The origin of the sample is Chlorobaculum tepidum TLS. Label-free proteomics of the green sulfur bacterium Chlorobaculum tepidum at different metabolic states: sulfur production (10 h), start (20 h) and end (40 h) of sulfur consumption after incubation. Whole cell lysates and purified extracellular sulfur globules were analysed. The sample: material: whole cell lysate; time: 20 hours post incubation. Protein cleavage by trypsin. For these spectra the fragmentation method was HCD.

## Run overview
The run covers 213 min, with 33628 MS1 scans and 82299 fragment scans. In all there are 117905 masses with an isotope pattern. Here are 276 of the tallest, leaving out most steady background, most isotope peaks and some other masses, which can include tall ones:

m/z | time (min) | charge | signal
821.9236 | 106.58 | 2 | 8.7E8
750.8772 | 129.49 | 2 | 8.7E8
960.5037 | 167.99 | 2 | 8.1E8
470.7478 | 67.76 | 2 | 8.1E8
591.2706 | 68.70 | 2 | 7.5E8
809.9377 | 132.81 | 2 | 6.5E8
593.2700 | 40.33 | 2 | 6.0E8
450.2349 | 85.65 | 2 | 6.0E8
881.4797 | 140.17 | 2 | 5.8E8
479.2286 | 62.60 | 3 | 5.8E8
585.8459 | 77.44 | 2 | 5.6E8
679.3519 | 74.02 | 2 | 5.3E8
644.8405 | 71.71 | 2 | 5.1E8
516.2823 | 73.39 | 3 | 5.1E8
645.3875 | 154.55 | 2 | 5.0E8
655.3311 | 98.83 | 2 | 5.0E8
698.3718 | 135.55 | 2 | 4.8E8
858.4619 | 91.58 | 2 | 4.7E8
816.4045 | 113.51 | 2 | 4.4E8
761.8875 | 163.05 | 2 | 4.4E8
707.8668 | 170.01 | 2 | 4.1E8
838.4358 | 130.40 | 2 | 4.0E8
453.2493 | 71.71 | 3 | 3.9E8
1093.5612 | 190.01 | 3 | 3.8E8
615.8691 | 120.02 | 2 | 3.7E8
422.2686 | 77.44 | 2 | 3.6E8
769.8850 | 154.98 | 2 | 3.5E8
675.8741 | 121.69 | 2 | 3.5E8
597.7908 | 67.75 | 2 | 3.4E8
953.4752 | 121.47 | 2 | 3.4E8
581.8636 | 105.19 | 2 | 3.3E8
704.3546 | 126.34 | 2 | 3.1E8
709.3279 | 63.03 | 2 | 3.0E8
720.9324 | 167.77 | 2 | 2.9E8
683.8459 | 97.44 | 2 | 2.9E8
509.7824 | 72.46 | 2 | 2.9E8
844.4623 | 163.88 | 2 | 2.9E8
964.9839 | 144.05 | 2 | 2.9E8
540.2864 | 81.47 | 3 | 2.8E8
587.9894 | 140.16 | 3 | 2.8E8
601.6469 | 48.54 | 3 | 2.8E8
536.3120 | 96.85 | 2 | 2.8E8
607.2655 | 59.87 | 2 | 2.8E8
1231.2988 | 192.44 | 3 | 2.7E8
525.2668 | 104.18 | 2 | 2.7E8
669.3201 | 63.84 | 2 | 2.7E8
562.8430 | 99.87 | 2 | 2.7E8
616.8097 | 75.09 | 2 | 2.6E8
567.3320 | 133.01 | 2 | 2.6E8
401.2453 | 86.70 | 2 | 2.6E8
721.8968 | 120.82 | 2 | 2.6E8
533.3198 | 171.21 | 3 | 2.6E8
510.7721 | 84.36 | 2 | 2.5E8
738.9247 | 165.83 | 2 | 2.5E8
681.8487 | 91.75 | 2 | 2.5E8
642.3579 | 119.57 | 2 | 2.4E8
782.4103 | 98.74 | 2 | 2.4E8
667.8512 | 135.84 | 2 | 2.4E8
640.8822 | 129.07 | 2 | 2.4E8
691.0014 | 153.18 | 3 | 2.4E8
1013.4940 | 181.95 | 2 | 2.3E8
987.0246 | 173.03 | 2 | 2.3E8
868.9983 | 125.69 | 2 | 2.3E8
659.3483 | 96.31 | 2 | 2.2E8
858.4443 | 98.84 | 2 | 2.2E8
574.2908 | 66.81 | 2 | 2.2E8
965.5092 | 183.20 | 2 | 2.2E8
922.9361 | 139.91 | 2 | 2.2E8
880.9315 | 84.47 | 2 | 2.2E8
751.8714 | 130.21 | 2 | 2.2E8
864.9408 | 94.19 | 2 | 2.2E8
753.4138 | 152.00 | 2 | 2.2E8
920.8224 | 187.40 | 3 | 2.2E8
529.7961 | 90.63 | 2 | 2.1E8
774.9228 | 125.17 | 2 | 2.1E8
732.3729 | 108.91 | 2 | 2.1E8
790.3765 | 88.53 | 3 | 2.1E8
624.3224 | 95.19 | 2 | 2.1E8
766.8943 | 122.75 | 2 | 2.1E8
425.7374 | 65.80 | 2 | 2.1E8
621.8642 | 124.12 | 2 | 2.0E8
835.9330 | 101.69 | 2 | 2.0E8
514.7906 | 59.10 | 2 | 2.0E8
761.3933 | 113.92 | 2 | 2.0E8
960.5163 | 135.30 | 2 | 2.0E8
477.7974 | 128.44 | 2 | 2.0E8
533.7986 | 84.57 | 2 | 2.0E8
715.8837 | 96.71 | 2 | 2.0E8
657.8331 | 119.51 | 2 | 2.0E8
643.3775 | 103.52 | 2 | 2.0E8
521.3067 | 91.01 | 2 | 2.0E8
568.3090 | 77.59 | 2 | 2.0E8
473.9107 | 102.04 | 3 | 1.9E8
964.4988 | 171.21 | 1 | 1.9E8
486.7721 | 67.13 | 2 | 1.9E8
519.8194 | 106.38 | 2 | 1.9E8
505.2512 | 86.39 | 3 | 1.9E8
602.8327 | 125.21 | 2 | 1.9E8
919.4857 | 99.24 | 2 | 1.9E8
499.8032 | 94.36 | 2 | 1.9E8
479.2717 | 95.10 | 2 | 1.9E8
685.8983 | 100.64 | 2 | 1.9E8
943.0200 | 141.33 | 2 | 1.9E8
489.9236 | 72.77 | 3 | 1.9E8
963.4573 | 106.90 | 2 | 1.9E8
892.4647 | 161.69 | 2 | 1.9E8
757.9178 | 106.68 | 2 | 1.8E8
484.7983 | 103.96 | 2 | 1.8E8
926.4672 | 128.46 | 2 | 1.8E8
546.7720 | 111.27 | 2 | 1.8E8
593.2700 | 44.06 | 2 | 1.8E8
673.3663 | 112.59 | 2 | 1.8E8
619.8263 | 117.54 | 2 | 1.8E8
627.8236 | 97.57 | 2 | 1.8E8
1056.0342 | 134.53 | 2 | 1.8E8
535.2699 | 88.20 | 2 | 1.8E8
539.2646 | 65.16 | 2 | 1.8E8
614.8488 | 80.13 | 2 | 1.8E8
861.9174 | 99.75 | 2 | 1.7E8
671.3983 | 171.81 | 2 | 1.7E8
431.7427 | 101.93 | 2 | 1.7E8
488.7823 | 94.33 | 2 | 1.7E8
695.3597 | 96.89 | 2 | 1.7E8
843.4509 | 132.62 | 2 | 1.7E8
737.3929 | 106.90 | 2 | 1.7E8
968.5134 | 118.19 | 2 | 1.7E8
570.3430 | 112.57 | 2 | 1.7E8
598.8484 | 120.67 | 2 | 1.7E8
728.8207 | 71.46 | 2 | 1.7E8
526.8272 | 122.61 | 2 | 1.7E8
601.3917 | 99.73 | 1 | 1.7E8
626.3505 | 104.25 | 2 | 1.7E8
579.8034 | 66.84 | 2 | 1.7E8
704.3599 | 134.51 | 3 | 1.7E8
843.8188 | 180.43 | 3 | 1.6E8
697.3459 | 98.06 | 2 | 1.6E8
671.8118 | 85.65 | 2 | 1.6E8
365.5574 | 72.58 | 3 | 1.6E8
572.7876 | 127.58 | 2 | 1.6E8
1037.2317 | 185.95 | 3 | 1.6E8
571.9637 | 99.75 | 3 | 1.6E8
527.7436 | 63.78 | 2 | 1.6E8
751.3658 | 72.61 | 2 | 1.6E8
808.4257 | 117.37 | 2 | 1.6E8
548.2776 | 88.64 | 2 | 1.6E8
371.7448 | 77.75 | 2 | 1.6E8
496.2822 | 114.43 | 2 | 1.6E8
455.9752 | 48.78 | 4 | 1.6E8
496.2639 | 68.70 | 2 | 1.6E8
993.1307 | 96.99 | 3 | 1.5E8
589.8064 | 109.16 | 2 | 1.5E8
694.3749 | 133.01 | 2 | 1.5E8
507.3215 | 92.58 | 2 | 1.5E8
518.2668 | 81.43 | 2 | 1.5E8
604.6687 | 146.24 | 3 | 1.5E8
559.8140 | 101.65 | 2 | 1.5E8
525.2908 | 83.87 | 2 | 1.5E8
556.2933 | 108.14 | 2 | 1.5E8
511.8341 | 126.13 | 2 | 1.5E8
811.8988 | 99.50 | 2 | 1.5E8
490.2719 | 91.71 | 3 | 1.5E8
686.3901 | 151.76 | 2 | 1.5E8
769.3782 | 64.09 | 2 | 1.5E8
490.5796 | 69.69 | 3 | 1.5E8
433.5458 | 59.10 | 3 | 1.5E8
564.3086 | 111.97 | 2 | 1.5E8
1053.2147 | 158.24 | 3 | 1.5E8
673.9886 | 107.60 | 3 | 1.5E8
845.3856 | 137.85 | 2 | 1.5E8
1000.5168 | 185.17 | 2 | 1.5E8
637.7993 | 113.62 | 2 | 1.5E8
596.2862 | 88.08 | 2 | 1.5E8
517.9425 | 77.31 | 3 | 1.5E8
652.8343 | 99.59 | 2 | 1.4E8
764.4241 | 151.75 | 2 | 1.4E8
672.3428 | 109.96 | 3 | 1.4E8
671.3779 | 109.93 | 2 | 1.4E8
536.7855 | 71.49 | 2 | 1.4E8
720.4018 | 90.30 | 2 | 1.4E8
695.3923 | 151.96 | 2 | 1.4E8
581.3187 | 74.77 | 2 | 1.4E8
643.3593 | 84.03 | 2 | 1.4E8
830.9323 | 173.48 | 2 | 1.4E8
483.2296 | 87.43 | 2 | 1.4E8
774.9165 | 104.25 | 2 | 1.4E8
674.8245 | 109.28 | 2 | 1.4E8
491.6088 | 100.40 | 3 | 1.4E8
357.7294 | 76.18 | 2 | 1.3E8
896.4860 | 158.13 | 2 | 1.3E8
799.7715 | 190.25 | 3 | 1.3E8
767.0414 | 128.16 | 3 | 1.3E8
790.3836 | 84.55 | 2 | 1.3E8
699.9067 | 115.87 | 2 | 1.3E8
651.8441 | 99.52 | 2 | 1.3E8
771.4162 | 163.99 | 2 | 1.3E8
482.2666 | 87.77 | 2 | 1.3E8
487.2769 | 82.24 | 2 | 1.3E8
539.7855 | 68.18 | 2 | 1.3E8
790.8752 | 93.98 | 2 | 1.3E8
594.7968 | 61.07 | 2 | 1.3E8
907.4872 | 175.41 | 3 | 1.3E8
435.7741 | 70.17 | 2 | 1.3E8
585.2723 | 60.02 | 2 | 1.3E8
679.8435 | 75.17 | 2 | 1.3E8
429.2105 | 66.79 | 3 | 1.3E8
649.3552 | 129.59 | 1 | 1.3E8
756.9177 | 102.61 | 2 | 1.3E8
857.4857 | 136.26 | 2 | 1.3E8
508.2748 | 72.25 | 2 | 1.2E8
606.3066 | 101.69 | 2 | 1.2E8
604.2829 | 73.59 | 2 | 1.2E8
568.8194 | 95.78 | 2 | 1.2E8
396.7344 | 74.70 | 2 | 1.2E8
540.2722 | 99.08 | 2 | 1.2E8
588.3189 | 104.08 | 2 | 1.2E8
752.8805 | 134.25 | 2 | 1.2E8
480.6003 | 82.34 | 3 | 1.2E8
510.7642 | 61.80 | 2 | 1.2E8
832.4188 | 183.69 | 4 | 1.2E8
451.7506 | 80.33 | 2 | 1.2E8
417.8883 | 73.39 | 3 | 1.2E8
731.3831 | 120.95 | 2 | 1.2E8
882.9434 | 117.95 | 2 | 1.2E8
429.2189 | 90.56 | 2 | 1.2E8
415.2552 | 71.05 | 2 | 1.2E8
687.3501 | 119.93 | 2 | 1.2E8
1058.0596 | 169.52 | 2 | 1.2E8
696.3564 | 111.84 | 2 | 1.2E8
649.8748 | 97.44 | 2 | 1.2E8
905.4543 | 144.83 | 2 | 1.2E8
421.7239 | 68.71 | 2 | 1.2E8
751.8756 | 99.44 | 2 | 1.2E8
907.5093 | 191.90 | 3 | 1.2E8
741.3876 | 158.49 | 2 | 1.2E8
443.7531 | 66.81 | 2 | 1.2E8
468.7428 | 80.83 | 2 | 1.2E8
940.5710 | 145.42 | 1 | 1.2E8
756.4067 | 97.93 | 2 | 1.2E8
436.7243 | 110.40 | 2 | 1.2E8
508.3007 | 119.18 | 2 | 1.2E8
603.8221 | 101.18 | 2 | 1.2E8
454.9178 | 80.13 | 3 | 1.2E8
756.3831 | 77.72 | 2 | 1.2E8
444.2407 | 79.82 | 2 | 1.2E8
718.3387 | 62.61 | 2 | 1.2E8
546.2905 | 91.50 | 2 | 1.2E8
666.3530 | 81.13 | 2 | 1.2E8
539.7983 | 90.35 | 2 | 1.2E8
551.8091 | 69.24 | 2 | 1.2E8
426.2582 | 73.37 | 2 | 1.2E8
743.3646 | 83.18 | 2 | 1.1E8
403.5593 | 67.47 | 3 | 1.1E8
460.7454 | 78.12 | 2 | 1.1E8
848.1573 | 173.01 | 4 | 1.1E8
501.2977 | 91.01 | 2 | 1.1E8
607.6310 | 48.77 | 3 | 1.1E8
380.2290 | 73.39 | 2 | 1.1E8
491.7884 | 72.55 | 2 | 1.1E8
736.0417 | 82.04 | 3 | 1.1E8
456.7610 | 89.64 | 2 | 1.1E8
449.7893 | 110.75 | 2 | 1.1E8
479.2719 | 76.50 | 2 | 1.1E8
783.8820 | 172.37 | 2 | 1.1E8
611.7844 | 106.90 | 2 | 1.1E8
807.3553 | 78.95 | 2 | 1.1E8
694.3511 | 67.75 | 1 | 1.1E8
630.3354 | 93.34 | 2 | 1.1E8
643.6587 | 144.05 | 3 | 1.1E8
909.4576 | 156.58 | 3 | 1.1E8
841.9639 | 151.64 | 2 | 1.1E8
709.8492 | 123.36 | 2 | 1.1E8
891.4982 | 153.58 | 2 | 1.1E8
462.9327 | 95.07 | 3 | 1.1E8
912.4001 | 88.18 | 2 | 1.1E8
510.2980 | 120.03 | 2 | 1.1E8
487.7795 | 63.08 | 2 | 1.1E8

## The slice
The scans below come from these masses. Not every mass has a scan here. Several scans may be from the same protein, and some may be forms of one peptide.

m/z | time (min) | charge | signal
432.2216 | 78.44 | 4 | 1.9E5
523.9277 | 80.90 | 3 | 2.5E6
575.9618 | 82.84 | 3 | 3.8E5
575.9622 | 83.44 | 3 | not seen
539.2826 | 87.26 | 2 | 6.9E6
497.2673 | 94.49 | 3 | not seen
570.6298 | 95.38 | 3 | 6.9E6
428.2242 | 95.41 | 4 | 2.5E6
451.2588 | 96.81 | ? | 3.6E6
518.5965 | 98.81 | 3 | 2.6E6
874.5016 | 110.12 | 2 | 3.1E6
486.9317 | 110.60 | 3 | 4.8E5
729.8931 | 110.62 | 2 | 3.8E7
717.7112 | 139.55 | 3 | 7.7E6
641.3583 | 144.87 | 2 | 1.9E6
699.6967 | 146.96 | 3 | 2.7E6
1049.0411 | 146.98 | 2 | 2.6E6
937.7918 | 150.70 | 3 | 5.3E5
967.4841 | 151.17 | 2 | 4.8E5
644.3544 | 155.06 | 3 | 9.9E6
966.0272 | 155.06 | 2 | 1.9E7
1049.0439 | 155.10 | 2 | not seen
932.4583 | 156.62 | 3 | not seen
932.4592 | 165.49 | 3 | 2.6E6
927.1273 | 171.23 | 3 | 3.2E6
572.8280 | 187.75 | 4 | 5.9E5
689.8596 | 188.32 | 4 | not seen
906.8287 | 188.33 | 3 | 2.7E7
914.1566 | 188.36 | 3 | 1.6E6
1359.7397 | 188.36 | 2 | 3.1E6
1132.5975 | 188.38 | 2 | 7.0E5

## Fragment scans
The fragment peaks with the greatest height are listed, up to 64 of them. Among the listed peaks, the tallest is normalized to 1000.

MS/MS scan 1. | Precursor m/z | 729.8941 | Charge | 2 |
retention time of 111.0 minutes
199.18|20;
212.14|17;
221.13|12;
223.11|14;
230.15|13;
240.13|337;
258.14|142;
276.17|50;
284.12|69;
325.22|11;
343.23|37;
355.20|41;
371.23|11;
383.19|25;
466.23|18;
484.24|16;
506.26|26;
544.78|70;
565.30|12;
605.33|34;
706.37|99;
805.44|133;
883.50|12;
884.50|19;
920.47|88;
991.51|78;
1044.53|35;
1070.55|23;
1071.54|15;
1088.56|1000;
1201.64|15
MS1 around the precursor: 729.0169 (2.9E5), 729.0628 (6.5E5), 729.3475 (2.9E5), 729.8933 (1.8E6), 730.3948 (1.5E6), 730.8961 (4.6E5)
Best candidate: GSLIPADVTVTETR, probability 99%
From: AcrB/AcrD/AcrF family protein (CT2047, Q8KAV4)
Peak assignments: 230.15 -> a_3; 240.13 -> b_3-18; 258.14 -> b_3; 276.17 -> y_2; 284.12 -> int(PAD); 343.23 -> a_4; 371.23 -> b_4; 383.19 -> int(PADV); 484.24 -> int(PADVT); 506.26 -> y_4; 544.78 -> y_10^2; 605.33 -> y_5; 706.37 -> y_6; 805.44 -> y_7; 920.47 -> y_8; 991.51 -> y_9; 1070.55 -> y_10-18; 1071.54 -> y_10-17; 1088.56 -> y_10; 1201.64 -> y_11

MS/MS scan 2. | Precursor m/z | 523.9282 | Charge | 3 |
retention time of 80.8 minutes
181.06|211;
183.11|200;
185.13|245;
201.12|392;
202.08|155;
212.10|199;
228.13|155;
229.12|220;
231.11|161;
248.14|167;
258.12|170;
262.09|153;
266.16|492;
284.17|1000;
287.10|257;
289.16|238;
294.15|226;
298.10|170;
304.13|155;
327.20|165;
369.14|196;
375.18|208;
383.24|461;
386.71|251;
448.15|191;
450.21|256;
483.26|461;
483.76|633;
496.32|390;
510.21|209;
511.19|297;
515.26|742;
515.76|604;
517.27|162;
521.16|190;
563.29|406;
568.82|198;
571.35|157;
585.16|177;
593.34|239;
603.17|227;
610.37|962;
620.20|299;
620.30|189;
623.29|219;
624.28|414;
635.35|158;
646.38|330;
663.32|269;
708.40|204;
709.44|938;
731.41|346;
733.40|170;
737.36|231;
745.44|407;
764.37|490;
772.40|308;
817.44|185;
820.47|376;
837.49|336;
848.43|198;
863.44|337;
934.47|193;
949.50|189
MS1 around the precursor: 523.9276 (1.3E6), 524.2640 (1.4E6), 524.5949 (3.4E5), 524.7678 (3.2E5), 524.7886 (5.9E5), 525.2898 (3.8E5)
Best candidate: GDNM[+15.9949]ADIQVNLVHK, probability 99%
From: AcrB/AcrD/AcrF family protein (CT2047, Q8KAV4)
Peak assignments: 266.16 -> y_2-18; 284.17 -> y_2; 287.10 -> b_3; 327.20 -> int(VNL); 383.24 -> y_3; 448.15 -> int(DNM[+15.9949]A); 496.32 -> y_4; 568.82 -> y_10^2; 593.34 -> y_5-17; 603.17 -> b_6-17; 610.37 -> y_5; 620.20 -> b_6; 709.44 -> y_6; 820.47 -> y_7-17; 837.49 -> y_7

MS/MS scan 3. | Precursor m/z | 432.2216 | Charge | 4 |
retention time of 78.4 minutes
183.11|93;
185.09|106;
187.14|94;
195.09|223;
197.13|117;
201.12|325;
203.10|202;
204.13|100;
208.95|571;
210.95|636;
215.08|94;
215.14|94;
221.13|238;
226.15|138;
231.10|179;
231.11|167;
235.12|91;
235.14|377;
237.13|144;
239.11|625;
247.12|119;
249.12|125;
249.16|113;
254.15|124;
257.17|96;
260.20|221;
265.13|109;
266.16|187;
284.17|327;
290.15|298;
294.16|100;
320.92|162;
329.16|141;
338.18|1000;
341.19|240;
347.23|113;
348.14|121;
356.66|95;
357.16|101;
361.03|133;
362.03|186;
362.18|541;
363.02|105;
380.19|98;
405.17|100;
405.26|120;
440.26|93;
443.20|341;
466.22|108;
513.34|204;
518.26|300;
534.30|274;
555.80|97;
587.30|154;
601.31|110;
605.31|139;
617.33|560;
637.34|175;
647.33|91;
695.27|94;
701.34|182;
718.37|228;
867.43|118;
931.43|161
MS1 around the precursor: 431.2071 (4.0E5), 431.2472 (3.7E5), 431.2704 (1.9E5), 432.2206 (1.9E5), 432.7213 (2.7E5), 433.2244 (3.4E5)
Best candidate: RGDNM[+15.9949]ADIQVNLVHK, probability 60% / another sequence or form, probability 40%
From: AcrB/AcrD/AcrF family protein (CT2047, Q8KAV4), if the peptide is right
Peak assignments: 266.16 -> y_2-18; 284.17 -> y_2; 329.16 -> b_3; 443.20 -> b_4
Probably co-isolated: THVPVYVTENM[+15.9949]VGHK [z=4] - 239.11 -> b_2; 338.18 -> b_3; 341.19 -> y_3; 440.26 -> y_4; 534.30 -> b_5; 701.34 -> y_6; 931.43 -> y_8

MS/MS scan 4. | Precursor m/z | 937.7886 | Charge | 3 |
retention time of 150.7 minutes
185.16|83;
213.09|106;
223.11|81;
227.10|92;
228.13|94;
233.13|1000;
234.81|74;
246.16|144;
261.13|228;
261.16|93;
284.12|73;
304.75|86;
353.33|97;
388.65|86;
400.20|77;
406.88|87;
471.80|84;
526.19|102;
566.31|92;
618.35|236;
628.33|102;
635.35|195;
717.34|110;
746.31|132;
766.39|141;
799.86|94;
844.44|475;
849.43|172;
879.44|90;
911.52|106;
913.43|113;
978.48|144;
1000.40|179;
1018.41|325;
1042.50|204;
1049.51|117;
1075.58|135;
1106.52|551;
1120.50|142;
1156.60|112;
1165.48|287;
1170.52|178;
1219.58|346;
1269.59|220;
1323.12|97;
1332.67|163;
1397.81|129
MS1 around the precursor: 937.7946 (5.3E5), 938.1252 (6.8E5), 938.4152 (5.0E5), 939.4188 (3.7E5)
Best candidate: M[+15.9949]LPFDNKNEFQVIIDM[+15.9949]PEGTALEK, probability 90%
From: AcrB/AcrD/AcrF family protein (CT2047, Q8KAV4)
Peak assignments: 233.13 -> a_2; 261.13 -> b_2; 284.12 -> int(PEG); 618.35 -> y_6; 844.44 -> y_8; 1042.50 -> y_10-64; 1219.58 -> y_11; 1332.67 -> y_12
Probably co-isolated: YVHDTGDTEFLNSYGAEM[+15.9949]MFEIAR [z=3] - 246.16 -> y_2; 400.20 -> b_3; 635.35 -> y_5; 766.39 -> y_6; 913.43 -> y_7; 1018.41 -> b_9; 1165.48 -> b_10; 1170.52 -> y_10

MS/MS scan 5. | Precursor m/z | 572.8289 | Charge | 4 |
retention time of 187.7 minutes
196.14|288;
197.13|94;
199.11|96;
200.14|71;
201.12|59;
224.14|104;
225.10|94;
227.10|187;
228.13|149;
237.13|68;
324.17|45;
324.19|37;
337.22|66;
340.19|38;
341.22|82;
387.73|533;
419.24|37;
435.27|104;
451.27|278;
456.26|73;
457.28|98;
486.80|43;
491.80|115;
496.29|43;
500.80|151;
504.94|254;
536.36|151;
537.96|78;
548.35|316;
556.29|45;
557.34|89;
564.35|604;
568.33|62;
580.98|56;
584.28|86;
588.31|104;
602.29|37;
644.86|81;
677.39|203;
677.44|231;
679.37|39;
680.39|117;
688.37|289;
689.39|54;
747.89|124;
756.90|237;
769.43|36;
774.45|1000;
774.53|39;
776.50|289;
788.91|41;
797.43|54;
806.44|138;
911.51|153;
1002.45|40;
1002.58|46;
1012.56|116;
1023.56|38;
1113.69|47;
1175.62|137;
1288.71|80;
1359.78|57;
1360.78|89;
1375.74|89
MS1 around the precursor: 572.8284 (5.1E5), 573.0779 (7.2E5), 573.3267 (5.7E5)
Best candidate: TWIAFGVVGLMLAGAIAM[+15.9949]IPLK, probability 60% / another sequence or form, probability 40%
From: AcrB/AcrD/AcrF family protein (CT2047, Q8KAV4), if the peptide is right
Peak assignments: 500.80 -> y_10^2; 557.34 -> y_11^2; 568.33 -> precursor-18^4; 1113.69 -> y_11; 1175.62 -> b_11; 1288.71 -> b_12; 1359.78 -> b_13; 1360.78 -> b_13 M+1

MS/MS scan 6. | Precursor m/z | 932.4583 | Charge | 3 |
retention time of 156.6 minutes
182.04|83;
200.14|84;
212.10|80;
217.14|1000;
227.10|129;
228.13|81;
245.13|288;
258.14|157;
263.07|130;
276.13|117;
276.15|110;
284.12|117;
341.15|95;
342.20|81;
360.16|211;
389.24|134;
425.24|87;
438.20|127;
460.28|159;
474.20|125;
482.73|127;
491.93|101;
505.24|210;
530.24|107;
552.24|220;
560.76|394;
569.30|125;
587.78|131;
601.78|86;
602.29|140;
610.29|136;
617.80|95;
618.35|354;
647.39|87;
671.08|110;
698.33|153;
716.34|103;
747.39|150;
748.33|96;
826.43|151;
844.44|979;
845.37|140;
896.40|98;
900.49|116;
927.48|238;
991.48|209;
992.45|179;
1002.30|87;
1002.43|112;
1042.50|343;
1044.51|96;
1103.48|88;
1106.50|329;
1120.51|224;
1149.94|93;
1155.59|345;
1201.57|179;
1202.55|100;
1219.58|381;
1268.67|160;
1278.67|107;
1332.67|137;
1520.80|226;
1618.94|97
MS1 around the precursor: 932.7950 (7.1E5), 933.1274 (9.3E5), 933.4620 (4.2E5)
Relative to scan 4, the neutral mass is about 15.99 Da lighter. Shared peaks include that scan's y_6, y_8, y_11 and y_12. Shifted by that mass: that scan's b_2 to 245.13.
Best candidate: MLPFDNKNEFQVIIDM[+15.9949]PEGTALEK, probability 90%
From: AcrB/AcrD/AcrF family protein (CT2047, Q8KAV4)
Peak assignments: 200.14 -> int(QV-28); 217.14 -> a_2; 227.10 -> int(PE); 228.13 -> int(QV); 245.13 -> b_2; 258.14 -> y_2-18; 263.07 -> int(DM[+15.9949]); 276.13 -> int(FQ); 276.15 -> y_2; 284.12 -> int(PEG); 342.20 -> int(IID); 360.16 -> int(PFD); 389.24 -> y_3; 460.28 -> y_4; 474.20 -> int(PFDN); 505.24 -> int(FDNK); 569.30 -> int(PEGTAL); 601.78 -> y_11-17^2; 602.29 -> int(PFDNK); 610.29 -> y_11^2; 618.35 -> y_6; 716.34 -> int(PFDNKN); 747.39 -> y_7; 826.43 -> y_8-18; 844.44 -> y_8; 927.48 -> y_9-64; 991.48 -> y_9; 1042.50 -> y_10-64; 1106.50 -> y_10; 1155.59 -> y_11-64; 1201.57 -> y_11-18; 1202.55 -> y_11-17; 1219.58 -> y_11; 1268.67 -> y_12-64; 1332.67 -> y_12

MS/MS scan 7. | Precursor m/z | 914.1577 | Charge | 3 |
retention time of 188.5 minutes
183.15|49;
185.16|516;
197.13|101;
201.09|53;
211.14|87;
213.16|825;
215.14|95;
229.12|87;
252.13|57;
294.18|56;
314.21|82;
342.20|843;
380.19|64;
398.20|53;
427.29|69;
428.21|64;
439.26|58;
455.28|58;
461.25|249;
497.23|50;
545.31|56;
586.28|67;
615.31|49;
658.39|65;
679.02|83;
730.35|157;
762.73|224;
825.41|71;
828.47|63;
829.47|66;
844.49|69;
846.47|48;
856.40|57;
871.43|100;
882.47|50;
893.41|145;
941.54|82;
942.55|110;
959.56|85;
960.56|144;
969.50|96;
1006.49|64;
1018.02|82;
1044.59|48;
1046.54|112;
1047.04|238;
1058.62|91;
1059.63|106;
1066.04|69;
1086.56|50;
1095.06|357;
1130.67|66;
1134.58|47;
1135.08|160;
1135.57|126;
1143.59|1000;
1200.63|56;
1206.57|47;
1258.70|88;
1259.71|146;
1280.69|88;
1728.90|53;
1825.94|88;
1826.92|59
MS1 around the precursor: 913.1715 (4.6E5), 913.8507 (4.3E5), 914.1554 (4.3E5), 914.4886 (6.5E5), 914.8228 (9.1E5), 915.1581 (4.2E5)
Best candidate: IVEIPPGPPVLSTIVAEIYGPDQASR, carrying a sodium ion in place of a proton (+21.982 Da) at an undetermined site, probability 40% / another sequence or form, probability 60%
From: AcrB/AcrD/AcrF family protein (CT2047, Q8KAV4), if the peptide is right
Peak assignments: 183.15 -> int(IP-28); 185.16 -> a_2; 197.13 -> int(PV); 211.14 -> int(IP); 213.16 -> b_2; 215.14 -> int(TI); 229.12 -> int(VE); 252.13 -> int(PPG); 294.18 -> int(PPV); 314.21 -> a_3; 342.20 -> b_3; 427.29 -> a_4; 439.26 -> int(VEIP); 455.28 -> b_4; 461.25 -> y_4; 545.31 -> int(PPGPPV); 730.35 -> y_7; 871.43 -> y_16^2; 893.41 -> y_8; 969.50 -> y_18^2; 1006.49 -> y_9; 1018.02 -> y_19^2; 1046.54 -> y_20^2; 1047.04 -> y_20^2 M+1; 1095.06 -> y_21^2; 1134.58 -> y_22-18^2; 1135.08 -> y_22-17^2; 1143.59 -> y_22^2

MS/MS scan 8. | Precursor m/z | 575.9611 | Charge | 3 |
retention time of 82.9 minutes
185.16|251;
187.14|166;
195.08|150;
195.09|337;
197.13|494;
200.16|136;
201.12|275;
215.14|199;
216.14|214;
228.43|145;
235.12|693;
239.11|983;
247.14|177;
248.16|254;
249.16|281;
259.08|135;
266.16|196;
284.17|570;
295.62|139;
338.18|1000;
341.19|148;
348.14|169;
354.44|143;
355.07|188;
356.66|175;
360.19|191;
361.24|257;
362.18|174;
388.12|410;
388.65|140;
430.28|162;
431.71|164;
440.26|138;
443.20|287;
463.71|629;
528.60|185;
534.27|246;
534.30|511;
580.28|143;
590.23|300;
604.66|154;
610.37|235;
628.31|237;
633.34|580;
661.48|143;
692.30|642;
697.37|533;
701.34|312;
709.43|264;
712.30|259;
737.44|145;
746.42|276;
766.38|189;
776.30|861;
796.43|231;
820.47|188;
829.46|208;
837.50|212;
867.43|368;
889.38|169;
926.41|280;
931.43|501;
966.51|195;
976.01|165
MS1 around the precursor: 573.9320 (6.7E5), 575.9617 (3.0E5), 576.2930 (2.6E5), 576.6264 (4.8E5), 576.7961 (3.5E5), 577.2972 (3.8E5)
Relative to scan 2, this peptide measures about 156.10 Da heavier. Recurring here: that scan's y_2, y_5, y_6 and y_7. Shifted by that mass: that scan's b_3 to 443.20 (b_4 here), b_6 to 776.30 (b_7 here).
Best candidate: RGDNM[+15.9949]ADIQVNLVHK, probability 99%
From: AcrB/AcrD/AcrF family protein (CT2047, Q8KAV4)
Peak assignments: 266.16 -> y_2-18; 284.17 -> y_2; 295.62 -> b_5^2; 388.65 -> b_7^2; 443.20 -> b_4; 590.23 -> b_5; 610.37 -> y_5; 633.34 -> y_11-18^2; 709.43 -> y_6; 712.30 -> b_7-64; 776.30 -> b_7; 820.47 -> y_7-17; 837.50 -> y_7; 889.38 -> b_8
Probably co-isolated: THVPVYVTENM[+15.9949]VGHK [z=3] - 239.11 -> b_2; 338.18 -> b_3; 341.19 -> y_3; 440.26 -> y_4; 534.30 -> b_5; 697.37 -> b_6; 701.34 -> y_6; 796.43 -> b_7; 931.43 -> y_8

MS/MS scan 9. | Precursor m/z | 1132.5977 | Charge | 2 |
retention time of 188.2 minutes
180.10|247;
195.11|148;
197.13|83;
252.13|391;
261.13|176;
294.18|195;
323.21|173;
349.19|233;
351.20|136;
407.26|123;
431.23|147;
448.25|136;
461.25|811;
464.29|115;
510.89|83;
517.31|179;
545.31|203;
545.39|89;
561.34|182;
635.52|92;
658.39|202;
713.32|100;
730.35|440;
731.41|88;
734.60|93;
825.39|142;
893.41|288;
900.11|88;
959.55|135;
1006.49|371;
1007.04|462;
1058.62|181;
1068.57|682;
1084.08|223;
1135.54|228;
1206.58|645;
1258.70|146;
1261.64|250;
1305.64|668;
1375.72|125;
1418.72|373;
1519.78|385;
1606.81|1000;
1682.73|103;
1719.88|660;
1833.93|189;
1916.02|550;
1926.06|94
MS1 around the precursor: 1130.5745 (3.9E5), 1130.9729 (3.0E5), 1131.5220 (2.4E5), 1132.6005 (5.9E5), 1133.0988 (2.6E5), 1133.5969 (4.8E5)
Best candidate: PPGPPVLSTIVAEIYGPDQASR, probability 99%
From: AcrB/AcrD/AcrF family protein (CT2047, Q8KAV4)
Peak assignments: 195.11 -> b_2; 197.13 -> int(PV); 252.13 -> b_3; 294.18 -> int(PPV); 349.19 -> b_4; 351.20 -> int(GPPV); 407.26 -> int(PPVL); 448.25 -> int(PGPPV); 461.25 -> y_4; 517.31 -> a_6; 545.31 -> b_6; 561.34 -> int(PGPPVL); 658.39 -> b_7; 713.32 -> y_7-17; 730.35 -> y_7; 893.41 -> y_8; 959.55 -> b_10; 1006.49 -> y_9; 1007.04 -> y_19^2; 1058.62 -> b_11; 1084.08 -> y_21^2; 1135.54 -> y_10; 1206.58 -> y_11; 1258.70 -> b_13; 1305.64 -> y_12; 1418.72 -> y_13; 1519.78 -> y_14; 1606.81 -> y_15; 1719.88 -> y_16; 1916.02 -> y_18

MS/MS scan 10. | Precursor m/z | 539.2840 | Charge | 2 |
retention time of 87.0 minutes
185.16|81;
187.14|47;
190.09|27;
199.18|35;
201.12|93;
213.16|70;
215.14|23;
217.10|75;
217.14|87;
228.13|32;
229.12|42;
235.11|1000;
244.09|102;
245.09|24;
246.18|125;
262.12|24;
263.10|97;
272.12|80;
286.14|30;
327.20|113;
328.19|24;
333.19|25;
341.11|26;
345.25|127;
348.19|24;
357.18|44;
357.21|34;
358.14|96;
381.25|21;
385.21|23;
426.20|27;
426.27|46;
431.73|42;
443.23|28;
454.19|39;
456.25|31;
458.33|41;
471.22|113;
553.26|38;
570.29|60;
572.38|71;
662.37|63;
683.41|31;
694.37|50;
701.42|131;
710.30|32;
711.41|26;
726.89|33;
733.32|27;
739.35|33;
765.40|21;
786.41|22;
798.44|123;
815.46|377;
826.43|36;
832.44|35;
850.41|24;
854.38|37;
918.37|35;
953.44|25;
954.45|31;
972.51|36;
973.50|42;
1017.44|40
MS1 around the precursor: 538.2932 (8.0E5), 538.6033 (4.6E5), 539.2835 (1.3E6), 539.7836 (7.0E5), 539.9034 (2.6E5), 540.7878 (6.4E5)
Best candidate: DFNENIVVK, probability 99%
From: AcrB/AcrD/AcrF family protein (CT2047, Q8KAV4)
Peak assignments: 185.16 -> int(IV-28); 213.16 -> int(IV); 228.13 -> int(NI); 235.11 -> a_2; 244.09 -> int(NE); 245.09 -> b_2-18; 246.18 -> y_2; 262.12 -> int(FN); 263.10 -> b_2; 327.20 -> int(NIV); 345.25 -> y_3; 357.18 -> int(ENI); 358.14 -> int(NEN); 426.27 -> int(NIVV); 456.25 -> int(ENIV); 458.33 -> y_4; 471.22 -> int(NENI); 572.38 -> y_5; 683.41 -> y_6-18; 701.42 -> y_6; 733.32 -> b_6; 798.44 -> y_7-17; 815.46 -> y_7

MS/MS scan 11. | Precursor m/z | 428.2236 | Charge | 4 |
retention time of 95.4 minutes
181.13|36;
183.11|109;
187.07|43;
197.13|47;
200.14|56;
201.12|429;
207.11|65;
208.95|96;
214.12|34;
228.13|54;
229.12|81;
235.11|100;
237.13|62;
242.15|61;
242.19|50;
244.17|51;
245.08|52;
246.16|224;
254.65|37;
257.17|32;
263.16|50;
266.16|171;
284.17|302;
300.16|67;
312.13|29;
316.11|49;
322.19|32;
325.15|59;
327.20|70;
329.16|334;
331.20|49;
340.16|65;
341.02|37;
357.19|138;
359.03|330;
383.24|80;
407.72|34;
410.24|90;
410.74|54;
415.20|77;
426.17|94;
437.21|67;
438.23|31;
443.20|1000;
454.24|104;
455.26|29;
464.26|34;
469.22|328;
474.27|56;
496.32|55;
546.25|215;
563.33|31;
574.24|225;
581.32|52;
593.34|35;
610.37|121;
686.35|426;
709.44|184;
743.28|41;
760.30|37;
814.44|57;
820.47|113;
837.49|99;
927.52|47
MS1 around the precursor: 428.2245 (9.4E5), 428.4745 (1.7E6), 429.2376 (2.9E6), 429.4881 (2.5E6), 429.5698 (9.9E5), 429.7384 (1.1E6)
Relative to scan 8, the neutral mass is about 16.00 Da lighter. Recurring here: that scan's b_4, y_2, y_5, y_6 and y_7. Shifted by that mass: scan 8's b_5 to 574.24, b_7 to 760.30.
Best candidate: RGDNMADIQVNLVHK, probability 99%
From: AcrB/AcrD/AcrF family protein (CT2047, Q8KAV4)
Peak assignments: 266.16 -> y_2-18; 284.17 -> y_2; 300.16 -> int(ADI); 312.13 -> b_3-17; 327.20 -> int(VNL); 329.16 -> b_3; 383.24 -> y_3; 410.74 -> y_7-17^2; 415.20 -> a_4; 426.17 -> b_4-17; 443.20 -> b_4; 455.26 -> int(IQVN); 464.26 -> int(NLVH); 496.32 -> y_4; 546.25 -> a_5; 574.24 -> b_5; 593.34 -> y_5-17; 610.37 -> y_5; 709.44 -> y_6; 743.28 -> b_7-17; 760.30 -> b_7; 820.47 -> y_7-17; 837.49 -> y_7

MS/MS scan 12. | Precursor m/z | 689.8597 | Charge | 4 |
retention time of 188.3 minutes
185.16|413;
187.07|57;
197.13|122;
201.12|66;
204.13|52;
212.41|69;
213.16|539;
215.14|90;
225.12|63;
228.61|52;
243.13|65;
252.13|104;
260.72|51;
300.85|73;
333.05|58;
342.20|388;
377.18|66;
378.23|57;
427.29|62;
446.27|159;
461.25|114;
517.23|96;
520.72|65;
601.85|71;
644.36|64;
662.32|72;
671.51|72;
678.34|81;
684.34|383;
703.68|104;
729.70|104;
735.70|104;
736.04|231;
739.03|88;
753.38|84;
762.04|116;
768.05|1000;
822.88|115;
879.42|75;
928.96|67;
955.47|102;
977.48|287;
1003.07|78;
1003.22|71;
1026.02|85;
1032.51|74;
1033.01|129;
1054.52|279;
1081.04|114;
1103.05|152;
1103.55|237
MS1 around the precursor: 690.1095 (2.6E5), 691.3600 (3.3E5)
Best candidate: IVEIPPGPPVLSTIVAEIYGPDQASR, carrying a calcium ion in place of two protons (+37.947 Da) at an undetermined site, probability 40% / another sequence or form, probability 60%
From: AcrB/AcrD/AcrF family protein (CT2047, Q8KAV4), if the peptide is right
Peak assignments: 185.16 -> a_2; 213.16 -> b_2; 252.13 -> int(PPG); 342.20 -> b_3; 461.25 -> y_4; 822.88 -> y_15^2; 879.42 -> y_16^2; 928.96 -> y_17^2; 977.48 -> y_18^2; 1054.52 -> y_20^2; 1103.05 -> y_21^2; 1103.55 -> y_21^2 M+1

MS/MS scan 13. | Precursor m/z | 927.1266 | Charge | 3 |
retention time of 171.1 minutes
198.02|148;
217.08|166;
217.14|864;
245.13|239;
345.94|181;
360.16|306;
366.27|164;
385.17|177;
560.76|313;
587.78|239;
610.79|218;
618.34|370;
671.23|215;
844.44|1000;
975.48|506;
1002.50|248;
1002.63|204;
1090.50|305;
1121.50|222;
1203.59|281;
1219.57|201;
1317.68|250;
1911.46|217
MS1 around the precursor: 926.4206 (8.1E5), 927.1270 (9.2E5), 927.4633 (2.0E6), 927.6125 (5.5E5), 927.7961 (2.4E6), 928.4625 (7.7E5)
Against scan 6, the neutral mass is about 16.00 Da lighter. The peaks in common include that scan's b_2, y_6 and y_8. Shifted by that mass: scan 6's y_9 to 975.48, y_10 to 1090.50, y_11 to 1203.59.
Best candidate: MLPFDNKNEFQVIIDMPEGTALEK, probability 90%
From: AcrB/AcrD/AcrF family protein (CT2047, Q8KAV4)
Peak assignments: 217.14 -> a_2; 245.13 -> b_2; 360.16 -> int(PFD); 385.17 -> int(PEGT); 618.34 -> y_6; 844.44 -> y_8; 975.48 -> y_9; 1090.50 -> y_10; 1203.59 -> y_11

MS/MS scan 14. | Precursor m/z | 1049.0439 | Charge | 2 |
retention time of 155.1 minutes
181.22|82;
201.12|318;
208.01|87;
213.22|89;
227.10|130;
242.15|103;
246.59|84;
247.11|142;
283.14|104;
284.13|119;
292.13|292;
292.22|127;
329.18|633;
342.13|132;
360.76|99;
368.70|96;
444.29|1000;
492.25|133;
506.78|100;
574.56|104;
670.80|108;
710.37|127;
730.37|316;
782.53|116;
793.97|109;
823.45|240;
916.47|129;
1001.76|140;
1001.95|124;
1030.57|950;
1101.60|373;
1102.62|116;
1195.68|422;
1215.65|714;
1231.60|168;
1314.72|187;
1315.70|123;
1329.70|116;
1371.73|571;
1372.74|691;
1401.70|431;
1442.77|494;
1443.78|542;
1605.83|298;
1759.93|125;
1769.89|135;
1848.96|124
Best candidate: SIQYYAGVNAPINFN[+0.9840]GLVR, probability 95%
From: AcrB/AcrD/AcrF family protein (CT2047, Q8KAV4)
Peak assignments: 201.12 -> b_2; 242.15 -> int(IQ); 292.13 -> int(QY); 329.18 -> b_3; 444.29 -> y_4; 492.25 -> b_4; 1030.57 -> y_9; 1101.60 -> y_10; 1215.65 -> y_11; 1314.72 -> y_12; 1371.73 -> y_13; 1372.74 -> y_13 M+1; 1442.77 -> y_14; 1443.78 -> y_14 M+1; 1605.83 -> y_15

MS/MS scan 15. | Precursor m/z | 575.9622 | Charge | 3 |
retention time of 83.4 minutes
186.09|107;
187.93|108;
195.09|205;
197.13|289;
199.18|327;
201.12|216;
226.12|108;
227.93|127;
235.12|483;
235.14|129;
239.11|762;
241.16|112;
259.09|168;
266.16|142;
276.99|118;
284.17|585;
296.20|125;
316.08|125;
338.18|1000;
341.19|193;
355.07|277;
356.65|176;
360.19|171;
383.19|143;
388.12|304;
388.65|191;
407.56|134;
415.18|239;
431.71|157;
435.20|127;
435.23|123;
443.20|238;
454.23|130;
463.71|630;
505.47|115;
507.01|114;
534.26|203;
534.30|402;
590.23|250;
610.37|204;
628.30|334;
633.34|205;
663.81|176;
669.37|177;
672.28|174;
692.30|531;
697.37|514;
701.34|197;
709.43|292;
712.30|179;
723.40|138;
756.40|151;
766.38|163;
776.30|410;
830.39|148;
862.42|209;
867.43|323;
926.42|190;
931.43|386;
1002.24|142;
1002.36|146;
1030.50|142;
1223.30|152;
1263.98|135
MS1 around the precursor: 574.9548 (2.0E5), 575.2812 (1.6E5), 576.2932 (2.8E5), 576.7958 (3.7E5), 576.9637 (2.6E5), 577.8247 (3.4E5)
Same precursor as scan 8. The peaks in common include that scan's b_4, b_5, b_7, b_7^2, y_2, y_5 and y_6.
Best candidate: RGDNM[+15.9949]ADIQVNLVHK, probability 90%
From: AcrB/AcrD/AcrF family protein (CT2047, Q8KAV4)
Peak assignments: 266.16 -> y_2-18; 284.17 -> y_2; 388.65 -> b_7^2; 443.20 -> b_4; 590.23 -> b_5; 610.37 -> y_5; 633.34 -> y_11-18^2; 663.81 -> b_12-17^2; 709.43 -> y_6; 712.30 -> b_7-64; 776.30 -> b_7
Probably co-isolated: THVPVYVTENM[+15.9949]VGHK [z=3] - 239.11 -> b_2; 338.18 -> b_3; 341.19 -> y_3; 435.23 -> b_4; 534.30 -> b_5; 697.37 -> b_6; 701.34 -> y_6; 830.39 -> y_7; 931.43 -> y_8; 1030.50 -> y_9

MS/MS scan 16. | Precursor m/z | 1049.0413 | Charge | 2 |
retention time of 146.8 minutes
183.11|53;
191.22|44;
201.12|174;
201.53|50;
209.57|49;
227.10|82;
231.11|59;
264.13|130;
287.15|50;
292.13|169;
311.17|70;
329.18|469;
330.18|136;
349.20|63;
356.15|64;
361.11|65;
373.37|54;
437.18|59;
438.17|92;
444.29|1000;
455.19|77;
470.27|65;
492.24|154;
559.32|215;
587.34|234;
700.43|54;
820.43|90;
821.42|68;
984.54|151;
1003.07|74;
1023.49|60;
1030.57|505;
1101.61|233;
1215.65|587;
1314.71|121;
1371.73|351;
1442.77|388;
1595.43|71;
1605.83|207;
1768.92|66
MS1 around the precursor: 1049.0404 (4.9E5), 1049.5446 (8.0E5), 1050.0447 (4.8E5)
Same precursor as scan 14, but 8 min earlier. Recurring here: that scan's y_4, y_9, y_10, y_11, y_12, y_13, y_14 and y_15.
Best candidate: SIQYYAGVNAPINFN[+0.9840]GLVR, probability 99%
From: AcrB/AcrD/AcrF family protein (CT2047, Q8KAV4)
Peak assignments: 183.11 -> b_2-18; 201.12 -> b_2; 264.13 -> int(QY-28); 292.13 -> int(QY); 311.17 -> b_3-18; 329.18 -> b_3; 444.29 -> y_4; 455.19 -> int(QYY); 492.24 -> b_4; 559.32 -> y_5; 820.43 -> y_7; 1030.57 -> y_9; 1101.61 -> y_10; 1215.65 -> y_11; 1314.71 -> y_12; 1371.73 -> y_13; 1442.77 -> y_14; 1605.83 -> y_15

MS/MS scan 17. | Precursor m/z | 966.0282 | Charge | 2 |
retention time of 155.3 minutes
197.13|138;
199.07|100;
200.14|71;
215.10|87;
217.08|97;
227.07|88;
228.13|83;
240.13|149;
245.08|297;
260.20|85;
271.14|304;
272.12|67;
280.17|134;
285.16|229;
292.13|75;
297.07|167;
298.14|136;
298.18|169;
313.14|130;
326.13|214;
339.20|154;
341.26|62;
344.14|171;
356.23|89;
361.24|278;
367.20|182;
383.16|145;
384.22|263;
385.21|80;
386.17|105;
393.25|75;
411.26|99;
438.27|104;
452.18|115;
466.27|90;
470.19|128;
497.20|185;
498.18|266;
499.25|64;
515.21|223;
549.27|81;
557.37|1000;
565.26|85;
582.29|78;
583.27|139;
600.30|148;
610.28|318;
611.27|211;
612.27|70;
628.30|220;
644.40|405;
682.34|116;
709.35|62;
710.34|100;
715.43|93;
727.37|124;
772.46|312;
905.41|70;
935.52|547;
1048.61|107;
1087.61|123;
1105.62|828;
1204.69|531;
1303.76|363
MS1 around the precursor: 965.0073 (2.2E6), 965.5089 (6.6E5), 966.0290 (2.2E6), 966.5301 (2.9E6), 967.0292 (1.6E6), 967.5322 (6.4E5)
Best candidate: EDVGNIVVGIYGASPVTLK, probability 99%
From: AcrB/AcrD/AcrF family protein (CT2047, Q8KAV4)
Peak assignments: 197.13 -> int(PV); 200.14 -> int(NI-28); 215.10 -> int(DV); 217.08 -> a_2; 227.07 -> b_2-18; 228.13 -> int(NI); 245.08 -> b_2; 260.20 -> y_2; 271.14 -> int(VGN); 272.12 -> int(DVG); 280.17 -> int(PVT-18); 285.16 -> int(GNI); 292.13 -> int(YGA); 298.18 -> int(PVT); 326.13 -> b_3-18; 344.14 -> b_3; 361.24 -> y_3; 383.16 -> b_4-18; 384.22 -> int(VGNI); 385.21 -> int(SPVT); 386.17 -> int(DVGN); 411.26 -> int(PVTL); 497.20 -> b_5-18; 498.18 -> b_5-17; 515.21 -> b_5; 557.37 -> y_5; 600.30 -> a_6; 610.28 -> b_6-18; 628.30 -> b_6; 644.40 -> y_6; 709.35 -> b_7-18; 710.34 -> b_7-17; 715.43 -> y_7; 727.37 -> b_7; 772.46 -> y_8; 935.52 -> y_9; 1048.61 -> y_10; 1087.61 -> y_11-18; 1105.62 -> y_11; 1204.69 -> y_12; 1303.76 -> y_13

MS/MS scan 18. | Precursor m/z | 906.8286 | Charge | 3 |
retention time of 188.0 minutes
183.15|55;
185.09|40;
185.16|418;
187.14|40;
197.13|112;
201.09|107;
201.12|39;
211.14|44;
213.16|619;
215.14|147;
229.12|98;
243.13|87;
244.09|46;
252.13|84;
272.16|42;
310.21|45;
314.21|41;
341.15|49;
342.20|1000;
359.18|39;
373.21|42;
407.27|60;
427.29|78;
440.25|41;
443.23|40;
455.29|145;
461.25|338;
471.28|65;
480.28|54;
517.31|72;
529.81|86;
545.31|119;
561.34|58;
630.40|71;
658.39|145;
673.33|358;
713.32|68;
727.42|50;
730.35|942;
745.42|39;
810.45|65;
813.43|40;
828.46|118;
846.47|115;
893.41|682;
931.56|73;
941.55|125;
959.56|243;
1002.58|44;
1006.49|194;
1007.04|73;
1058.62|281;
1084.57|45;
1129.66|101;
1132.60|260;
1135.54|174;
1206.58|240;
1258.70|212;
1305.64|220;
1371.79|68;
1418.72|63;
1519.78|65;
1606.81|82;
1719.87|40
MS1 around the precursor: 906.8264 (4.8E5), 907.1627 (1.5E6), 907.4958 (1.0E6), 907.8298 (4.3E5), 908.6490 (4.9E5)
Against scan 9, this peptide measures about 454.28 Da heavier. Recurring here: scan 9's y_9, y_10, y_11, y_12, y_13, y_14, y_15 and y_19^2.
Best candidate: IVEIPPGPPVLSTIVAEIYGPDQASR, probability 99%
From: AcrB/AcrD/AcrF family protein (CT2047, Q8KAV4)
Peak assignments: 183.15 -> int(IP-28); 185.16 -> a_2; 187.14 -> int(TI-28); 197.13 -> int(PV); 201.09 -> int(AE); 201.12 -> int(LS); 211.14 -> int(IP); 213.16 -> b_2; 215.14 -> int(TI); 229.12 -> int(VE); 243.13 -> int(EI); 244.09 -> int(DQ); 252.13 -> int(PPG); 310.21 -> int(PVL); 314.21 -> a_3; 341.15 -> int(PDQ); 342.20 -> b_3; 407.27 -> int(PPVL); 427.29 -> a_4; 443.23 -> y_4-18; 455.29 -> b_4; 461.25 -> y_4; 545.31 -> int(PPGPPV); 561.34 -> int(PGPPVL); 673.33 -> y_6; 713.32 -> y_7-17; 730.35 -> y_7; 893.41 -> y_8; 1006.49 -> y_9; 1007.04 -> y_19^2; 1132.60 -> y_22^2; 1135.54 -> y_10; 1206.58 -> y_11; 1305.64 -> y_12; 1418.72 -> y_13; 1519.78 -> y_14; 1606.81 -> y_15

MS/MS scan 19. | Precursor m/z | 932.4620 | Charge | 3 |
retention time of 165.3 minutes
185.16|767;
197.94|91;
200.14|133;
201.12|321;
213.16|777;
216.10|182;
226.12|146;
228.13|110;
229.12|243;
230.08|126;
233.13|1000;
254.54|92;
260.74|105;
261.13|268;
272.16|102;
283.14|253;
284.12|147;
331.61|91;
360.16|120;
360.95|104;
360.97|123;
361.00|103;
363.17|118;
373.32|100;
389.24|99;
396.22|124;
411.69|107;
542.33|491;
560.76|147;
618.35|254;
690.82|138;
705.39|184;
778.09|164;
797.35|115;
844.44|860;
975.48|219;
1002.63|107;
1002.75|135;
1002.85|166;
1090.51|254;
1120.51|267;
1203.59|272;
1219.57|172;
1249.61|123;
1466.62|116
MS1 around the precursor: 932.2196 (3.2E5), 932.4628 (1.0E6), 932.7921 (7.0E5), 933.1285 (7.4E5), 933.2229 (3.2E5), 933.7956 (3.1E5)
Same precursor as scan 6, but 9 min later. A modification may sit on another residue here, which would move the fragments between the two sites. The peaks in common include that scan's y_3, y_6 and y_8.
Best candidate: M[+15.9949]LPFDNKNEFQVIIDMPEGTALEK, probability 90%
From: AcrB/AcrD/AcrF family protein (CT2047, Q8KAV4)
Peak assignments: 233.13 -> a_2; 261.13 -> b_2; 272.16 -> y_5-18^2; 284.12 -> int(PEG); 360.16 -> int(PFD); 389.24 -> y_3; 618.35 -> y_6; 690.82 -> b_11^2; 844.44 -> y_8; 975.48 -> y_9; 1090.51 -> y_10; 1203.59 -> y_11

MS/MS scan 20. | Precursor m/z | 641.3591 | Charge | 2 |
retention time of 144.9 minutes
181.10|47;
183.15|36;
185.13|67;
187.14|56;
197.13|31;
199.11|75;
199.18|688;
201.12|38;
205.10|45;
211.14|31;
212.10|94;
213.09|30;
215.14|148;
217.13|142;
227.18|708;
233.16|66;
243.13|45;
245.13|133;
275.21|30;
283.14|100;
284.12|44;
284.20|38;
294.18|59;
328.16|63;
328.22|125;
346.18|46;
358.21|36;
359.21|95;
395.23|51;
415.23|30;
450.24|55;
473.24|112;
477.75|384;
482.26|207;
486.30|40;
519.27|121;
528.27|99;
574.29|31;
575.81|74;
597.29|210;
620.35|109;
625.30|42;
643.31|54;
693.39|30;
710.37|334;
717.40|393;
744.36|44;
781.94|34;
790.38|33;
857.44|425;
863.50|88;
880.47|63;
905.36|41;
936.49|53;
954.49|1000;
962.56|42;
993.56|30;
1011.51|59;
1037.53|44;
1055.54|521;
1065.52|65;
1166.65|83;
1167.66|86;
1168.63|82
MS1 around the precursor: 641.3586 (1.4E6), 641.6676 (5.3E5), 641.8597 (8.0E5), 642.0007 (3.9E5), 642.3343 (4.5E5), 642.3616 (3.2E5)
Best candidate: ILTPFIDSTFK, probability 99%
From: AcrB/AcrD/AcrF family protein (CT2047, Q8KAV4)
Peak assignments: 181.10 -> int(TP-18); 187.14 -> int(LT-28); 197.13 -> int(LT-18); 199.11 -> int(TP); 199.18 -> a_2; 215.14 -> int(LT); 217.13 -> int(PF-28); 227.18 -> b_2; 245.13 -> int(PF); 294.18 -> y_2; 328.16 -> int(TPF-18); 328.22 -> b_3; 346.18 -> int(TPF); 358.21 -> int(PFI); 395.23 -> y_3; 473.24 -> int(PFID); 477.75 -> y_8^2; 482.26 -> y_4; 519.27 -> y_9-18^2; 528.27 -> y_9^2; 575.81 -> y_10-18^2; 597.29 -> y_5; 710.37 -> y_6; 857.44 -> y_7; 936.49 -> y_8-18; 954.49 -> y_8; 1037.53 -> y_9-18; 1055.54 -> y_9; 1168.63 -> y_10

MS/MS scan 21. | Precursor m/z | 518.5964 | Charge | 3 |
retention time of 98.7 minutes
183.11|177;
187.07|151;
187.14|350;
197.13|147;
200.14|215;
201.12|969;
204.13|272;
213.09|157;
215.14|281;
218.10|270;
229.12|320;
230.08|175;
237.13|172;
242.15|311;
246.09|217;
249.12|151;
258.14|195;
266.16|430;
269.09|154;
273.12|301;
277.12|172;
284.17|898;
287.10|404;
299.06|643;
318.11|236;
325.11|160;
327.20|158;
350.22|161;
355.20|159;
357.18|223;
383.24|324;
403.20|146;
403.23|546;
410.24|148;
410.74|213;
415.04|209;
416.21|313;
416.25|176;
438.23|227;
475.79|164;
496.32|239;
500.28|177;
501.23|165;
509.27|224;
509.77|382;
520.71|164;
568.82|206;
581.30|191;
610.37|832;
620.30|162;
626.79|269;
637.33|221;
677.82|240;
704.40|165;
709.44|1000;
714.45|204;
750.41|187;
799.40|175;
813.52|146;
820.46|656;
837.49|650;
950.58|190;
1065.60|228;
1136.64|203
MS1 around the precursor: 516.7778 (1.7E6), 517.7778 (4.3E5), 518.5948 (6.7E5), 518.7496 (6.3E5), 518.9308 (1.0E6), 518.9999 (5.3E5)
Against scan 2, this peptide measures about 16.00 Da lighter. The peaks in common include scan 2's b_3, y_2, y_3, y_4, y_5, y_6, y_7 and y_10^2.
Best candidate: GDNMADIQVNLVHK, probability 99%
From: AcrB/AcrD/AcrF family protein (CT2047, Q8KAV4)
Peak assignments: 266.16 -> y_2-18; 269.09 -> b_3-18; 284.17 -> y_2; 287.10 -> b_3; 318.11 -> int(MAD); 327.20 -> int(VNL); 350.22 -> int(LVH); 357.18 -> int(DIQ); 383.24 -> y_3; 410.74 -> y_7-17^2; 475.79 -> y_8^2; 496.32 -> y_4; 568.82 -> y_10^2; 610.37 -> y_5; 709.44 -> y_6; 820.46 -> y_7-17; 837.49 -> y_7; 950.58 -> y_8; 1065.60 -> y_9; 1136.64 -> y_10

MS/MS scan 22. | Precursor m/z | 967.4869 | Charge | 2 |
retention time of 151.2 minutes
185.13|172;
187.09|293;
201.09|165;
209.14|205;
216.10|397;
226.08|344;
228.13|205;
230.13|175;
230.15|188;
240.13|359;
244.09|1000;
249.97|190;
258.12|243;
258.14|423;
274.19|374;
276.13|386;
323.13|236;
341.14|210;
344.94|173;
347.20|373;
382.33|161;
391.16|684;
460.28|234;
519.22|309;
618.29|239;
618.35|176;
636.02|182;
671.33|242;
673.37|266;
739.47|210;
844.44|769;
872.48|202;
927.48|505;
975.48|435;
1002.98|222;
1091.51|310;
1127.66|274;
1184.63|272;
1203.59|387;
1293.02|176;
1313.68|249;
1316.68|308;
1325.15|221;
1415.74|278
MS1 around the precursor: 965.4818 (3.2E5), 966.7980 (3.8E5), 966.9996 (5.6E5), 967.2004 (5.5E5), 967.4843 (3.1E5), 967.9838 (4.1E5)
Relative to scan 13, this peptide measures about 845.40 Da lighter. The peaks in common include scan 13's y_6, y_9 and y_11.
Best candidate: NEFQVIIDMPEGTALEK, probability 99%
From: AcrB/AcrD/AcrF family protein (CT2047, Q8KAV4)
Peak assignments: 185.13 -> int(AL); 216.10 -> a_2; 226.08 -> b_2-18; 228.13 -> int(QV); 244.09 -> b_2; 258.14 -> y_2-18; 276.13 -> int(FQ); 391.16 -> b_3; 460.28 -> y_4; 519.22 -> b_4; 618.29 -> b_5; 618.35 -> y_6; 975.48 -> y_9; 1203.59 -> y_11; 1316.68 -> y_12; 1415.74 -> y_13

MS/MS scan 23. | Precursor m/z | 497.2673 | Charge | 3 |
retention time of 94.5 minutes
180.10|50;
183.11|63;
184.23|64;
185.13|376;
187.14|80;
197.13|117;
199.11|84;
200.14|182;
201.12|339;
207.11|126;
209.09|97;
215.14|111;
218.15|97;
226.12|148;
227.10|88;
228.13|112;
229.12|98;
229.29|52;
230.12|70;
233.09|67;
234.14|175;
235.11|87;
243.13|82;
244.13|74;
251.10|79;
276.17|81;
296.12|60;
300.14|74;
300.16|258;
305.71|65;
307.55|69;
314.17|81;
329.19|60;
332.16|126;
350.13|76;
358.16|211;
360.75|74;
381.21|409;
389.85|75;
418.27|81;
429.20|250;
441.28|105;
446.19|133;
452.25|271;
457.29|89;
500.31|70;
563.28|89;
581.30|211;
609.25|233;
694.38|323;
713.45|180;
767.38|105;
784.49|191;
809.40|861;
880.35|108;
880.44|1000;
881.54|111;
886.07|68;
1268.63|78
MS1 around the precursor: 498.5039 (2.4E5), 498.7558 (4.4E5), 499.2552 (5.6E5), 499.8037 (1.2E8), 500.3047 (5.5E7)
Best candidate: DKSDYPAVT[-18.0106]LTVAK, probability 80% / another sequence or form, probability 20%
From: AcrB/AcrD/AcrF family protein (CT2047, Q8KAV4), if the peptide is right
Peak assignments: 200.14 -> y_2-18; 201.12 -> y_2-17; 218.15 -> y_2; 226.12 -> b_2-18; 227.10 -> b_2-17; 244.13 -> b_2; 296.12 -> b_5-18^2; 418.27 -> y_4; 441.28 -> y_9^2; 446.19 -> b_4; 609.25 -> b_5; 713.45 -> y_7; 784.49 -> y_8; 881.54 -> y_9

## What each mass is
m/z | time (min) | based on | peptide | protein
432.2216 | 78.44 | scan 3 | RGDNM[+15.9949]ADIQVNLVHK (uncertain) | AcrB/AcrD/AcrF family protein (Q8KAV4), if the peptide is right
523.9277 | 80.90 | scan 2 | GDNM[+15.9949]ADIQVNLVHK | AcrB/AcrD/AcrF family protein (Q8KAV4)
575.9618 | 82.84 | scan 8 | RGDNM[+15.9949]ADIQVNLVHK | AcrB/AcrD/AcrF family protein (Q8KAV4)
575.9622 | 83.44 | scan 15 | RGDNM[+15.9949]ADIQVNLVHK | AcrB/AcrD/AcrF family protein (Q8KAV4)
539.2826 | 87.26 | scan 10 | DFNENIVVK | AcrB/AcrD/AcrF family protein (Q8KAV4)
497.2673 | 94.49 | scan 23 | DKSDYPAVT[-18.0106]LTVAK (uncertain) | AcrB/AcrD/AcrF family protein (Q8KAV4), if the peptide is right
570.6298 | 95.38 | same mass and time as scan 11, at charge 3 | RGDNMADIQVNLVHK | AcrB/AcrD/AcrF family protein (Q8KAV4)
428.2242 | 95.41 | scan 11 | RGDNMADIQVNLVHK | AcrB/AcrD/AcrF family protein (Q8KAV4)
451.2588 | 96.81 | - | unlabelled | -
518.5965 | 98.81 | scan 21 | GDNMADIQVNLVHK | AcrB/AcrD/AcrF family protein (Q8KAV4)
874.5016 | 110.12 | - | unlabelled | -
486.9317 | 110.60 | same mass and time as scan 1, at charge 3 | GSLIPADVTVTETR | AcrB/AcrD/AcrF family protein (Q8KAV4)
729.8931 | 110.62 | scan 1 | GSLIPADVTVTETR | AcrB/AcrD/AcrF family protein (Q8KAV4)
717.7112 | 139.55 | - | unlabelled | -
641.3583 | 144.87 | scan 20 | ILTPFIDSTFK | AcrB/AcrD/AcrF family protein (Q8KAV4)
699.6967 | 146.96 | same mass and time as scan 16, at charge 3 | SIQYYAGVNAPINFN[+0.9840]GLVR | AcrB/AcrD/AcrF family protein (Q8KAV4)
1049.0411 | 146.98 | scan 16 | SIQYYAGVNAPINFN[+0.9840]GLVR | AcrB/AcrD/AcrF family protein (Q8KAV4)
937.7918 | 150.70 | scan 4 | M[+15.9949]LPFDNKNEFQVIIDM[+15.9949]PEGTALEK | AcrB/AcrD/AcrF family protein (Q8KAV4)
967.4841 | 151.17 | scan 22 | NEFQVIIDMPEGTALEK | AcrB/AcrD/AcrF family protein (Q8KAV4)
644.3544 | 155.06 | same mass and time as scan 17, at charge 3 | EDVGNIVVGIYGASPVTLK | AcrB/AcrD/AcrF family protein (Q8KAV4)
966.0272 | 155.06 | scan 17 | EDVGNIVVGIYGASPVTLK | AcrB/AcrD/AcrF family protein (Q8KAV4)
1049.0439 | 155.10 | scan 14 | SIQYYAGVNAPINFN[+0.9840]GLVR | AcrB/AcrD/AcrF family protein (Q8KAV4)
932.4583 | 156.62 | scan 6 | MLPFDNKNEFQVIIDM[+15.9949]PEGTALEK | AcrB/AcrD/AcrF family protein (Q8KAV4)
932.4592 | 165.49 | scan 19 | M[+15.9949]LPFDNKNEFQVIIDMPEGTALEK | AcrB/AcrD/AcrF family protein (Q8KAV4)
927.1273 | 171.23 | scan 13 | MLPFDNKNEFQVIIDMPEGTALEK | AcrB/AcrD/AcrF family protein (Q8KAV4)
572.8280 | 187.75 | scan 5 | TWIAFGVVGLMLAGAIAM[+15.9949]IPLK (uncertain) | AcrB/AcrD/AcrF family protein (Q8KAV4), if the peptide is right
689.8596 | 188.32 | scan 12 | IVEIPPGPPVLSTIVAEIYGPDQASR + a calcium ion in place of two protons (+37.947 Da) (site open) (only a guess) | AcrB/AcrD/AcrF family protein (Q8KAV4), if the peptide is right
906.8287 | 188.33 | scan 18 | IVEIPPGPPVLSTIVAEIYGPDQASR | AcrB/AcrD/AcrF family protein (Q8KAV4)
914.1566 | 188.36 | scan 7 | IVEIPPGPPVLSTIVAEIYGPDQASR with a sodium ion in place of a proton (+21.982 Da); the site is not settled (only a guess) | AcrB/AcrD/AcrF family protein (Q8KAV4), if the peptide is right
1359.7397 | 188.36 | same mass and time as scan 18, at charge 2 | IVEIPPGPPVLSTIVAEIYGPDQASR | AcrB/AcrD/AcrF family protein (Q8KAV4)
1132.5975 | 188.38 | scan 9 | PPGPPVLSTIVAEIYGPDQASR | AcrB/AcrD/AcrF family protein (Q8KAV4)

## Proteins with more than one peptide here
- Scans 1, 2, 4, 6, 8, 9, 10, 11, 13, 14, 15, 16, 17, 18, 19, 20, 21 and 22: 11 peptides of AcrB/AcrD/AcrF family protein (CT2047, Q8KAV4). These scans cover residues 225-233, 242-260, 323-336, 529-539, 567-590, 610-628, 634-648 and 679-704 of its 1077 residues. Scans 3, 5, 7, 12 and 23 may belong here too.